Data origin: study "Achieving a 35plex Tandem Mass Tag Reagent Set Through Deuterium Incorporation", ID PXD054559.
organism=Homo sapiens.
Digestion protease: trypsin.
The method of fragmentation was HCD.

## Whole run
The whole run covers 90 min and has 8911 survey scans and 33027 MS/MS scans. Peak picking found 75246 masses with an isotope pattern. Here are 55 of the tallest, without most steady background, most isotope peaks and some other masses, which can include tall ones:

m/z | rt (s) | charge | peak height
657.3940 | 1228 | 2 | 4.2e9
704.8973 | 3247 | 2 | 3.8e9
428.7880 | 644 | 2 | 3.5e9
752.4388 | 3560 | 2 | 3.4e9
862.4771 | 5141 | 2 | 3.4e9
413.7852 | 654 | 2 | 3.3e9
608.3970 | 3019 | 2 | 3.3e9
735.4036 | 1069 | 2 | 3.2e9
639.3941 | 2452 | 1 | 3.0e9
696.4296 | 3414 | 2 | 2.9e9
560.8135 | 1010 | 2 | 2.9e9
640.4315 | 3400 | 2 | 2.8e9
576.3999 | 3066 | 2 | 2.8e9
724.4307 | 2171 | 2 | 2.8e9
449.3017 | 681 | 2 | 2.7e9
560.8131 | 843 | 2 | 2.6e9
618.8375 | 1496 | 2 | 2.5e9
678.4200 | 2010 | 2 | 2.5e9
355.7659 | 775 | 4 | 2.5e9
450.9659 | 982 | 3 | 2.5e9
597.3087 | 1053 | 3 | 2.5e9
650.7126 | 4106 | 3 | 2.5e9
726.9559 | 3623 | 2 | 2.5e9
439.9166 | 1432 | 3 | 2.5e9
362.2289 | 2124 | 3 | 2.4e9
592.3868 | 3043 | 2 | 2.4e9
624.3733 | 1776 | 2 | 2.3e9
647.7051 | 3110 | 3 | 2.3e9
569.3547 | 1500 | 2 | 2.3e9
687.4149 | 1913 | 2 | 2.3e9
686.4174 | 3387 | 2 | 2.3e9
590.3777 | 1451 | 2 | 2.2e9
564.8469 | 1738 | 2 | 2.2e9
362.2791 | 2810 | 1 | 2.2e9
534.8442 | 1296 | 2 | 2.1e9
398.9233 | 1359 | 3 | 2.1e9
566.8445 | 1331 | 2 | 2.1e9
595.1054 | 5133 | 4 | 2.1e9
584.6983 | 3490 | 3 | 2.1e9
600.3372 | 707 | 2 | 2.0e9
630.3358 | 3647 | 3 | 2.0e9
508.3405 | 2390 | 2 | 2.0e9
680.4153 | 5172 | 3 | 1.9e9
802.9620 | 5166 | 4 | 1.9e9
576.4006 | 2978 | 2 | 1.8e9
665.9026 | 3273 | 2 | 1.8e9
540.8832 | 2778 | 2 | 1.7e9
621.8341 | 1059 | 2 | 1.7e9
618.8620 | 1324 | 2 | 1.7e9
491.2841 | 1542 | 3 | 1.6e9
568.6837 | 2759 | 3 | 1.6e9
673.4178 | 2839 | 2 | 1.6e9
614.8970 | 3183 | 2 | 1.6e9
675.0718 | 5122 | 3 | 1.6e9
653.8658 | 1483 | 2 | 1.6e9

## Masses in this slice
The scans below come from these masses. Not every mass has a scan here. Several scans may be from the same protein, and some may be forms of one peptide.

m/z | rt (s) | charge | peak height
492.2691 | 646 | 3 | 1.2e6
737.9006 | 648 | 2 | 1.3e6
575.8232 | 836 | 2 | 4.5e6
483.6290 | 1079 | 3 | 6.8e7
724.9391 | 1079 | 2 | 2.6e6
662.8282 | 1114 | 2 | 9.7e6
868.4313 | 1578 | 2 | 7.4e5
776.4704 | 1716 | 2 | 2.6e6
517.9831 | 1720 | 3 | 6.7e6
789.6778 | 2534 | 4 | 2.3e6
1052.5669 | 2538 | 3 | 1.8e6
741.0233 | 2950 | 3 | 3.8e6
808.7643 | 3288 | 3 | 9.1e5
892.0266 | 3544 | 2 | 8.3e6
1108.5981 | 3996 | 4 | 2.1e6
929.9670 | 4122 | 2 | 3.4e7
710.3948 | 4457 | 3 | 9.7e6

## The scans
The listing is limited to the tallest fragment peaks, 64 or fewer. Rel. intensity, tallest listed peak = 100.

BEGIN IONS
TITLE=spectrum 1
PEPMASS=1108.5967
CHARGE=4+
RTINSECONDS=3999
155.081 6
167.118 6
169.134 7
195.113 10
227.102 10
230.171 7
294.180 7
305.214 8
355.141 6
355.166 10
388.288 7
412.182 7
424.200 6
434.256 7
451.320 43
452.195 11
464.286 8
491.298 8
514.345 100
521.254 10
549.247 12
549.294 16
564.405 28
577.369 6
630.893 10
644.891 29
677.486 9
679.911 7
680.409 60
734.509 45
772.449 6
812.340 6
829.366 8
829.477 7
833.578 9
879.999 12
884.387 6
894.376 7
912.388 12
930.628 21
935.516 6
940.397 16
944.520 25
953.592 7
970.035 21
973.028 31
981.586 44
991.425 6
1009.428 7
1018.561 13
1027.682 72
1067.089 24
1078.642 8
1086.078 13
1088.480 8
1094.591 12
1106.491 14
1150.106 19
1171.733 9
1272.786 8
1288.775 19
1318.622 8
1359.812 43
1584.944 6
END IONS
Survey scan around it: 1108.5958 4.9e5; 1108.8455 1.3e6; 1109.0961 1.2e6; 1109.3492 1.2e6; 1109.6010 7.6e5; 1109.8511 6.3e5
Peptide: [TMTpro]-EDK[TMTpro]PPLAPSGGTEGPEQPPPPC[Carbamidomethyl]PSQTGSPPVGLIK[TMTpro]
Confidence: high
Source protein: Ataxin-2-like protein (ATXN2L, Q8WWM7)
Interpreted peaks: 155.081 int(GP), 167.118 int(PP-CO), 195.113 int(PP), 227.102 int(PE), 294.180 int(PPV), 305.214 tag ion, 355.141 int(PPC[Carbamidomethyl]), 412.182 int(GPEQ), 434.256 b1+, 451.320 y1+, 452.195 int(PPPC[Carbamidomethyl]), 464.286 int(PPVGL), 491.298 b3++, 514.345 y7++, 549.247 int(PPPPC[Carbamidomethyl]), 564.405 y2+, 577.369 y9-H2O++, 644.891 b6++, 677.486 y3+, 680.409 b7++, 734.509 y4+, 772.449 b9++, 829.477 b11++, 833.578 y5+, 879.999 b12++, 930.628 y6+, 935.516 b13-H2O++, 944.520 b13++, 953.592 a3+, 970.035 y16++, 973.028 b14++, 981.586 b3+, 1018.561 y17++, 1027.682 y7+, 1067.089 y18++, 1078.642 b4+, 1086.078 b16++, 1150.106 b17++, 1171.733 y9+, 1272.786 y10+, 1288.775 b6+, 1359.812 b7+

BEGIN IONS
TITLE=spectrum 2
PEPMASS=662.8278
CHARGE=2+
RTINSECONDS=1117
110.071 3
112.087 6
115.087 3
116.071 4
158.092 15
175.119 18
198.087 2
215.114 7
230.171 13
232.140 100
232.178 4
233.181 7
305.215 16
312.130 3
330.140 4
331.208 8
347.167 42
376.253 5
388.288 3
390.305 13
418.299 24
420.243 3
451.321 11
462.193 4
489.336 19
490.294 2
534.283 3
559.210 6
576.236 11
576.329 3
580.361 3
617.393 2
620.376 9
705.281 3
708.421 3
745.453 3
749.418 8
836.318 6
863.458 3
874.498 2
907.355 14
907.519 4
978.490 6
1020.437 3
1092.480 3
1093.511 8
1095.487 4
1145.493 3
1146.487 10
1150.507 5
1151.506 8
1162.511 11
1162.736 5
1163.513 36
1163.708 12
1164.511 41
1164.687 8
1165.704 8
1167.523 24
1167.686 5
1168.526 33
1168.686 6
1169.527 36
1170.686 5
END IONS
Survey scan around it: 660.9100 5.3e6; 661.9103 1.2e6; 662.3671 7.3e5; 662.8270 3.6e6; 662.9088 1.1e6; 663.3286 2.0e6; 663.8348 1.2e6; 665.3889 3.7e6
Peptide: [TMTpro]-IAMENDDGR
Confidence: high
Source protein: Ataxin-2-like protein (ATXN2L, Q8WWM7)
Interpreted peaks: 112.087 Imm-R-NH3, 158.092 y1-NH3+, 175.119 y1+, 215.114 y2-NH3+, 232.140 y2+, 305.215 tag ion, 330.140 y3-NH3+, 347.167 y3+, 390.305 a1+, 418.299 b1+, 462.193 y4+, 489.336 b2+, 559.210 y5-NH3+, 576.236 y5+, 620.376 b3+, 705.281 y6+, 749.418 b4+, 836.318 y7+, 863.458 b5+, 907.355 y8+, 978.490 b6+, 1093.511 b7+

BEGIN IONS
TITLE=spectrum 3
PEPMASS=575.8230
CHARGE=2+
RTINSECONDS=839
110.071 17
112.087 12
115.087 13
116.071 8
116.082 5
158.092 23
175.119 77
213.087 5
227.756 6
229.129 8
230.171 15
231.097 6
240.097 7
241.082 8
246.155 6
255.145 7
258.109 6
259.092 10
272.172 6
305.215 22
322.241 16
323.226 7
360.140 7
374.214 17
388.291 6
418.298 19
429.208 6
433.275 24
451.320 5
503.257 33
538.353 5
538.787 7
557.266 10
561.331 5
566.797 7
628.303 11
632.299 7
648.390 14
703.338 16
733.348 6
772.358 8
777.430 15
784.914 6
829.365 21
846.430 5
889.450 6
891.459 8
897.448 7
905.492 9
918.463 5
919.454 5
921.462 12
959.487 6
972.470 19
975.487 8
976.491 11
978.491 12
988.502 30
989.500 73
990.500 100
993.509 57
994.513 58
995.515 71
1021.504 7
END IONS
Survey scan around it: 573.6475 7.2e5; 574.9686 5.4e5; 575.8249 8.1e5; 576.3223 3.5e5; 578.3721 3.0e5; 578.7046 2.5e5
Peptide: [TMTpro]-LTEEQAR
Confidence: medium
Other possibilities: [TMTpro]-ITEEQAR (very low)
Source protein: Isoform 2 of Disks large homolog 1 (DLG1, Q12959-2) (or a close relative)
Interpreted peaks (first sequence): 112.087 Imm-R-NH3, 158.092 y1-NH3+, 175.119 y1+, 229.129 y2-NH3+, 246.155 y2+, 305.215 tag ion, 360.140 int(TEE), 374.214 y3+, 418.298 b1+, 503.257 y4+, 632.299 y5+, 648.390 b3+, 733.348 y6+, 777.430 b4+, 905.492 b5+

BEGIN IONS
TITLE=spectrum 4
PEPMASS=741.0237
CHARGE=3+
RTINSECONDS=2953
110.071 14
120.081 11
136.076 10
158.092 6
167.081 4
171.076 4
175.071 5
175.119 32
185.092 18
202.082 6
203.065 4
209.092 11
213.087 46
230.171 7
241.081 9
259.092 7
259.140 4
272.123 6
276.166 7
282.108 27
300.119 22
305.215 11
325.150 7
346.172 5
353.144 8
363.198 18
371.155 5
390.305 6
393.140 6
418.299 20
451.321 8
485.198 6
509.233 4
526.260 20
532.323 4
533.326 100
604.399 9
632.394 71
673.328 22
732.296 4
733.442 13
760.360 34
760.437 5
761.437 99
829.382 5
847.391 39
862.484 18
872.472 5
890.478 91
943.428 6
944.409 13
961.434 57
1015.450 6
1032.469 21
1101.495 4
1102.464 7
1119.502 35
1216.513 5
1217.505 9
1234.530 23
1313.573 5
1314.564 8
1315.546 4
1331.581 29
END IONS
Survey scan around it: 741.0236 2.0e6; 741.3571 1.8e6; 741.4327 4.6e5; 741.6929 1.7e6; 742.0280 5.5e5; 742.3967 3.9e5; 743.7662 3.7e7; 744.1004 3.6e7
Peptide: [TMTpro]-LDVEEPDSANSSFYSTR
Confidence: high
Source protein: Nuclear mitotic apparatus protein 1 (NUMA1, Q14980)
Interpreted peaks: 120.081 Imm-F, 136.076 Imm-Y, 158.092 y1-NH3+, 175.071 int(SS), 175.119 y1+, 185.092 int(PD-CO), 202.082 int(NS), 203.065 int(DS), 213.087 int(PD), 241.081 int(EE-H2O), 259.092 int(EE), 259.140 y2-NH3+, 276.166 y2+, 282.108 int(PDS-H2O), 300.119 int(PDS), 305.215 tag ion, 346.172 y3-NH3+, 363.198 y3+, 371.155 int(PDSA), 390.305 a1+, 418.299 b1+, 485.198 int(SSFY), 509.233 y4-NH3+, 526.260 y4+, 533.326 b2+, 604.399 a3+, 632.394 b3+, 673.328 y5+, 733.442 a4+, 760.360 y6+, 761.437 b4+, 829.382 y7-H2O+, 847.391 y7+, 862.484 a5+, 872.472 b5-H2O+, 890.478 b5+, 943.428 y8-H2O+, 944.409 y8-NH3+, 961.434 y8+, 1015.450 y9-NH3+, 1032.469 y9+, 1101.495 y10-H2O+, 1119.502 y10+, 1216.513 y11-H2O+, 1217.505 y11-NH3+, 1234.530 y11+, 1313.573 y12-H2O+, 1314.564 y12-NH3+, 1331.581 y12+

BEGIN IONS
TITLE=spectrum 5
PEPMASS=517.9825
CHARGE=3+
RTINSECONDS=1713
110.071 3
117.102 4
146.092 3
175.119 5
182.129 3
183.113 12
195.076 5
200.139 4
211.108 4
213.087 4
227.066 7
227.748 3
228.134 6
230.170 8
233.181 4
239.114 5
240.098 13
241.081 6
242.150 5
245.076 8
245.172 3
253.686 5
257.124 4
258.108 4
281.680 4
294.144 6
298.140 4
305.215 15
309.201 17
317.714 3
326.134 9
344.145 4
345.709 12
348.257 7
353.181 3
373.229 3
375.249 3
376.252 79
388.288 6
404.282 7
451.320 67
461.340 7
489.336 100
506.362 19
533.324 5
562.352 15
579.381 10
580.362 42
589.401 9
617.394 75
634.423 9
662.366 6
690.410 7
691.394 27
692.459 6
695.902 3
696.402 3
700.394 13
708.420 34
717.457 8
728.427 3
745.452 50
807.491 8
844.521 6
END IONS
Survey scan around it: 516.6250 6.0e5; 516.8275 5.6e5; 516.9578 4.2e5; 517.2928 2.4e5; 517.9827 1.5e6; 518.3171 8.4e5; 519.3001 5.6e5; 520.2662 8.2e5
Peptide: [TMTpro]-ALQQVQEK[TMTpro]
Confidence: high
Source protein: Nuclear mitotic apparatus protein 1 (NUMA1, Q14980)
Interpreted peaks: 200.139 int(QV-CO), 228.134 int(QV), 240.098 int(QE-H2O), 242.150 int(LQ), 257.124 int(QQ), 258.108 int(QE), 281.680 y2-H2O++, 305.215 tag ion, 345.709 y3-H2O++, 348.257 a1+, 376.252 b1+, 451.320 y1+, 461.340 a2+, 489.336 b2+, 562.352 y2-H2O+, 580.362 y2+, 589.401 a3+, 617.394 b3+, 690.410 y3-H2O+, 691.394 y3-NH3+, 708.420 y3+, 717.457 a4+, 728.427 b4-NH3+, 745.452 b4+, 807.491 y4+, 844.521 b5+

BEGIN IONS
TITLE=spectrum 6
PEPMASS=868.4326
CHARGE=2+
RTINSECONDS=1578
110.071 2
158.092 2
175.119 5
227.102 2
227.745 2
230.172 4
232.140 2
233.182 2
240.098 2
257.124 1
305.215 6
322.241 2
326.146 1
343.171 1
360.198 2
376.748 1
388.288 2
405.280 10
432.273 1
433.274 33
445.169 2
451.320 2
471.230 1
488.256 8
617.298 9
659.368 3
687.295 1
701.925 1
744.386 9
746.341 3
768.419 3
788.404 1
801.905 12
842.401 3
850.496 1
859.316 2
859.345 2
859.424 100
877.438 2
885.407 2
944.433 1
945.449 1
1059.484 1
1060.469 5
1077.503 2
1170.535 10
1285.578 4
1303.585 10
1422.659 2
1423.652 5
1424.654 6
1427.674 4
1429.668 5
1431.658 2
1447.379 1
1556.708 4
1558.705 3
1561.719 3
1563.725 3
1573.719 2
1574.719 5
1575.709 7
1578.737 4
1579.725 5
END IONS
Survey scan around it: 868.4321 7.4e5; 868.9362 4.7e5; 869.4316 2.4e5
Peptide: [TMTpro]-QPEW[Dioxidation]LEEQQGR
Confidence: fairly high
Source protein: Nuclear mitotic apparatus protein 1 (NUMA1, Q14980)
Interpreted peaks: 158.092 y1-NH3+, 175.119 y1+, 227.102 int(PE), 232.140 y2+, 257.124 int(QQ), 305.215 tag ion, 343.171 y3-NH3+, 360.198 y3+, 405.280 a1+, 433.274 b1+, 445.169 int(PEW[Dioxidation]), 471.230 y4-NH3+, 488.256 y4+, 617.298 y5+, 659.368 b3+, 687.295 int(PEW[Dioxidation]LE), 746.341 y6+, 842.401 y7-NH3+, 859.424 y7+, 877.438 b4+, 1059.484 y8-H2O+, 1060.469 y8-NH3+, 1077.503 y8+, 1285.578 y10-H2O+, 1303.585 y10+

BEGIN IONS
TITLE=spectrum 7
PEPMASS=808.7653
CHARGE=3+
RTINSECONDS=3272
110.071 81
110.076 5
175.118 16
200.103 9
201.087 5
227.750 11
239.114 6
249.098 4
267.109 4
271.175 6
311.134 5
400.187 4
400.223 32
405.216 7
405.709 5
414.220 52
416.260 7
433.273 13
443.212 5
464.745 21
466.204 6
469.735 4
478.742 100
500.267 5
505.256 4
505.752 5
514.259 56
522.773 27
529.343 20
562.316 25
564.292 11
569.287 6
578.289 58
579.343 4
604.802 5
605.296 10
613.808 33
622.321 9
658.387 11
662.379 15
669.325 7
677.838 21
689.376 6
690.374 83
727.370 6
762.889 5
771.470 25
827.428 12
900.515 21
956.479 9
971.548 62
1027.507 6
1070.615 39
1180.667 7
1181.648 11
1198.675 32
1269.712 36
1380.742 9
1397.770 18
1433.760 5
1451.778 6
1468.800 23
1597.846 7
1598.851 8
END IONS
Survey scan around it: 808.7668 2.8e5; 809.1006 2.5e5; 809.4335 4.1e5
Peptide: [TMTpro]-QEQHEAQAQVAELELQLR
Confidence: high
Source protein: Nuclear mitotic apparatus protein 1 (NUMA1, Q14980)
Interpreted peaks: 110.071 Imm-H, 175.118 y1+, 200.103 int(AQ), 201.087 int(EA), 239.114 int(HE-CO), 249.098 int(HE-H2O), 267.109 int(HE), 271.175 y2-NH3+, 405.216 b4-H2O++, 405.709 b4-NH3++, 414.220 b4++, 416.260 y3+, 433.273 b1+, 443.212 int(AELE), 466.204 int(QHEA), 469.735 b5-H2O++, 478.742 b5++, 505.256 b6-H2O++, 505.752 b6-NH3++, 514.259 b6++, 529.343 y4+, 562.316 b2+, 569.287 b7-H2O++, 578.289 b7++, 604.802 b8-H2O++, 605.296 b8-NH3++, 613.808 b8++, 658.387 y5+, 662.379 a3+, 669.325 b9-NH3++, 677.838 b9++, 690.374 b3+, 727.370 b10++, 762.889 b11++, 771.470 y6+, 827.428 b4+, 900.515 y7+, 956.479 b5+, 971.548 y8+, 1027.507 b6+, 1070.615 y9+, 1180.667 y10-H2O+, 1181.648 y10-NH3+, 1198.675 y10+, 1269.712 y11+, 1380.742 y12-NH3+, 1397.770 y12+, 1451.778 y13-NH3+, 1468.800 y13+, 1597.846 y14+, 1598.851 y14+ iso1

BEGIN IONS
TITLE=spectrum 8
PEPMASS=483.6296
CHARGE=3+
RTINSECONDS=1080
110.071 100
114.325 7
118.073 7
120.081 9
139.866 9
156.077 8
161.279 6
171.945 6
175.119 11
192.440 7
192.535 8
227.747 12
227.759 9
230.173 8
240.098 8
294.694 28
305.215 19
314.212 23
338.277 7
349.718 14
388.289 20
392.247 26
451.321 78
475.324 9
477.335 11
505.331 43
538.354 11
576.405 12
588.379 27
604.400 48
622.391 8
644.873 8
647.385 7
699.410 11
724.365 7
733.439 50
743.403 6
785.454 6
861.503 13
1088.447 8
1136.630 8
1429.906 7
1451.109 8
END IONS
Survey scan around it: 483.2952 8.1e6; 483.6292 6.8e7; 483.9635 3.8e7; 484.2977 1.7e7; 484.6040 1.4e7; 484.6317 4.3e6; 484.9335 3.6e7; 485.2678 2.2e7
Peptide: [TMTpro]-SLVEQHK[TMTpro]
Confidence: high
Source protein: Nuclear mitotic apparatus protein 1 (NUMA1, Q14980)
Interpreted peaks: 110.071 Imm-H, 294.694 y2++, 305.215 tag ion, 392.247 b1+, 451.321 y1+, 477.335 a2+, 505.331 b2+, 576.405 a3+, 588.379 y2+, 604.400 b3+, 699.410 y3-NH3+, 733.439 b4+, 861.503 b5+

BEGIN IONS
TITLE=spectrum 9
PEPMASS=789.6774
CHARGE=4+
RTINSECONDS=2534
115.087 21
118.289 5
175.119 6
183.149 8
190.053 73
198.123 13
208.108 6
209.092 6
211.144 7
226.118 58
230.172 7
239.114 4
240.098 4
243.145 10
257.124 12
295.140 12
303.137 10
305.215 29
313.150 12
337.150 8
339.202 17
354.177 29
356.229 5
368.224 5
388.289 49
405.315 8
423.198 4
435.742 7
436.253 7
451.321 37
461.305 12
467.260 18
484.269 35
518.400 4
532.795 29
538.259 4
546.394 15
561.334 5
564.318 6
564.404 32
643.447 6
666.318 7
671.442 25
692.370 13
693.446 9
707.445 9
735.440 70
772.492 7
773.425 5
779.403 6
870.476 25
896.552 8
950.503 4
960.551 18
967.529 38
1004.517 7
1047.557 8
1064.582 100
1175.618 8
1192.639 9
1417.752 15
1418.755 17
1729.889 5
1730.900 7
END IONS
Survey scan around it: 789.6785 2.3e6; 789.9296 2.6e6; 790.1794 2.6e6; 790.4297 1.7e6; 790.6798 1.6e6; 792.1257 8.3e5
Peptide: [Acetyl]-M[Oxidation]LK[TMTpro]PQPLQQPSQPQQPPPTQQAVAR
Confidence: high
Source protein: Ataxin-2-like protein (ATXN2L, Q8WWM7)
Interpreted peaks: 175.119 y1+, 183.149 int(PL-CO), 190.053 b1+, 198.123 int(PQ-CO), 211.144 int(PL), 226.118 int(PQ), 257.124 int(QQ), 295.140 int(QPS-H2O), 303.137 b2+, 305.215 tag ion, 313.150 int(QPS), 339.202 int(QPL), 354.177 int(QQP), 368.224 b3++, 435.742 y8++, 436.253 int(PQPL), 467.260 int(QPLQ), 484.269 y9++, 518.400 int(LK[TMTpro]-CO), 532.795 y10++, 538.259 int(PSQPQ), 546.394 int(LK[TMTpro]), 643.447 int(LK[TMTpro]P), 666.318 int(PSQPQQ), 671.442 b3-CH4SO+, 692.370 int(PQPLQQ), 707.445 a3+, 735.440 b3+, 773.425 y7+, 870.476 y8+, 896.552 b5-CH4SO+, 950.503 y9-NH3+, 960.551 b5+, 967.529 y9+, 1047.557 y10-NH3+, 1064.582 y10+, 1175.618 y11-NH3+, 1192.639 y11+, 1417.752 y13+, 1418.755 y13+ iso1, 1729.889 y16+, 1730.900 y16+ iso1

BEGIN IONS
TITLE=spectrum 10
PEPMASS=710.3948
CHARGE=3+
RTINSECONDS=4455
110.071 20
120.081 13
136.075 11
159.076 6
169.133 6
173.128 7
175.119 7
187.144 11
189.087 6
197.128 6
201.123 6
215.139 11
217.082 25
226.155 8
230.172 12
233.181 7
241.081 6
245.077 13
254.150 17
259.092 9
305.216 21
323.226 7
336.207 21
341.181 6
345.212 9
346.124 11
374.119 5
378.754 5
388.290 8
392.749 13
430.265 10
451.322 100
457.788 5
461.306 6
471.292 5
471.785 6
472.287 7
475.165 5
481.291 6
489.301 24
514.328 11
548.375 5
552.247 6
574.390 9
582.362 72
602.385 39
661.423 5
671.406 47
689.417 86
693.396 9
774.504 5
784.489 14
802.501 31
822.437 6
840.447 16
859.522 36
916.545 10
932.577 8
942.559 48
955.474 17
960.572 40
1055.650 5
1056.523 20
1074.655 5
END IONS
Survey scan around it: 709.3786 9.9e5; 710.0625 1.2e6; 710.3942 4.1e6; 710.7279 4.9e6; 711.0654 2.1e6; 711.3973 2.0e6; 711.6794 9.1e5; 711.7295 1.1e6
Peptide: [TMTpro]-PSLSLGTITDEEMK[TMTpro]
Confidence: high
Source protein: Nuclear mitotic apparatus protein 1 (NUMA1, Q14980)
Interpreted peaks: 159.076 int(GT), 173.128 int(SL-CO), 187.144 int(TI-CO), 189.087 int(TD-CO), 197.128 int(TI-H2O), 201.123 int(SL), 215.139 int(TI), 217.082 int(TD), 241.081 int(EE-H2O), 245.077 int(DE), 259.092 int(EE), 305.216 tag ion, 346.124 int(TDE), 374.119 int(DEE), 451.322 y1+, 461.306 a2+, 471.292 b2-H2O+, 475.165 int(TDEE), 489.301 b2+, 574.390 a3+, 582.362 y2+, 602.385 b3+, 661.423 a4+, 671.406 b4-H2O+, 689.417 b4+, 693.396 y3-H2O+, 774.504 a5+, 784.489 b5-H2O+, 802.501 b5+, 822.437 y4-H2O+, 840.447 y4+, 859.522 b6+, 932.577 a7+, 942.559 b7-H2O+, 955.474 y5+, 960.572 b7+, 1055.650 b8-H2O+, 1056.523 y6+

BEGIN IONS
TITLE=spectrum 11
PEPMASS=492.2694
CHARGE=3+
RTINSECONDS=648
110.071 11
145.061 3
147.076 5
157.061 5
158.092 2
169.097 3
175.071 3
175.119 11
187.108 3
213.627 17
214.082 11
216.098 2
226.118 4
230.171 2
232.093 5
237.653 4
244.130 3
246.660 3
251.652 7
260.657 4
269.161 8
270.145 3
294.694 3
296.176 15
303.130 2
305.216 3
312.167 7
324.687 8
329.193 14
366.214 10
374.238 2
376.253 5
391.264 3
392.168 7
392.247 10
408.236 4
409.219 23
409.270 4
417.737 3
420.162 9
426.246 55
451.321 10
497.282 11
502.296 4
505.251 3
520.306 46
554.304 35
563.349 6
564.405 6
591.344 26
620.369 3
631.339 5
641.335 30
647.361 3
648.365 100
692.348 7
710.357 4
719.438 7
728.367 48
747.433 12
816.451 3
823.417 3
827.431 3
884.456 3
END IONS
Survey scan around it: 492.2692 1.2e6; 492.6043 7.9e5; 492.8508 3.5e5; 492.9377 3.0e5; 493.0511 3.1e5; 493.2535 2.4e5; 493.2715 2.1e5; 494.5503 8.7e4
Peptide: [TMTpro]-SQAGVSSGAPPGR
Confidence: high
Source protein: Nuclear mitotic apparatus protein 1 (NUMA1, Q14980)
Interpreted peaks: 145.061 int(SG), 147.076 int(SS-CO), 157.061 int(SS-H2O), 158.092 y1-NH3+, 169.097 int(AP), 175.071 int(SS), 175.119 y1+, 187.108 int(VS), 213.627 y4++, 214.082 int(SSG-H2O), 216.098 int(SGA), 226.118 int(GAP), 232.093 int(SSG), 244.130 int(GVS), 303.130 int(SSGA), 305.216 tag ion, 312.167 y3-NH3+, 329.193 y3+, 392.247 b1+, 408.236 y4-H2O+, 409.219 y4-NH3+, 426.246 y4+, 497.282 y5+, 502.296 b2-H2O+, 520.306 b2+, 554.304 y6+, 563.349 a3+, 591.344 b3+, 620.369 a4+, 631.339 b4-NH3+, 641.335 y7+, 648.365 b4+, 710.357 y8-H2O+, 719.438 a5+, 728.367 y8+, 747.433 b5+, 816.451 b6-H2O+, 827.431 y9+, 884.456 y10+

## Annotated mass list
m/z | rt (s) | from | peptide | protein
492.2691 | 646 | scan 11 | [TMTpro]-SQAGVSSGAPPGR | NUMA1
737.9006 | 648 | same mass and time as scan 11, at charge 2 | [TMTpro]-SQAGVSSGAPPGR | NUMA1
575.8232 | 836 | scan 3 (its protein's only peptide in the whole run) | [TMTpro]-LTEEQAR (I or L uncertain) | DLG1 (or a close relative) (rests on one peptide)
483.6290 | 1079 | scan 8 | [TMTpro]-SLVEQHK[TMTpro] | NUMA1
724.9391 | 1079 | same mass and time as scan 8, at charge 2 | [TMTpro]-SLVEQHK[TMTpro] | NUMA1
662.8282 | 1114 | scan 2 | [TMTpro]-IAMENDDGR | ATXN2L
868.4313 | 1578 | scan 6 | [TMTpro]-QPEW[Dioxidation]LEEQQGR | NUMA1
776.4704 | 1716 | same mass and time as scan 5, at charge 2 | [TMTpro]-ALQQVQEK[TMTpro] | NUMA1
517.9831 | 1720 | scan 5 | [TMTpro]-ALQQVQEK[TMTpro] | NUMA1
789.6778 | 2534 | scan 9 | [Acetyl]-M[Oxidation]LK[TMTpro]PQPLQQPSQPQQPPPTQQAVAR | ATXN2L
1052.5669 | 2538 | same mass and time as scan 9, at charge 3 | [Acetyl]-M[Oxidation]LK[TMTpro]PQPLQQPSQPQQPPPTQQAVAR | ATXN2L
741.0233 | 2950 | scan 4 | [TMTpro]-LDVEEPDSANSSFYSTR | NUMA1
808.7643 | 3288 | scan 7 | [TMTpro]-QEQHEAQAQVAELELQLR | NUMA1
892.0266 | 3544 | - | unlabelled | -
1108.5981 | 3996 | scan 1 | [TMTpro]-EDK[TMTpro]PPLAPSGGTEGPEQPPPPC[Carbamidomethyl]PSQTGSPPVGLIK[TMTpro] | ATXN2L
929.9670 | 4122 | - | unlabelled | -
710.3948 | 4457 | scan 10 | [TMTpro]-PSLSLGTITDEEMK[TMTpro] | NUMA1

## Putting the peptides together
- Scans 1, 2 and 9: 3 peptides of Ataxin-2-like protein (ATXN2L, Q8WWM7). These scans cover residues 1-25, 313-321 and 607-641 of its 1075 residues.
- Scans 4, 5, 6, 7, 8, 10 and 11: 7 peptides of Nuclear mitotic apparatus protein 1 (NUMA1, Q14980). These scans cover residues 664-681, 745-751, 884-891, 948-958, 1823-1839, 1887-1899 and 1944-1957 of its 2115 residues.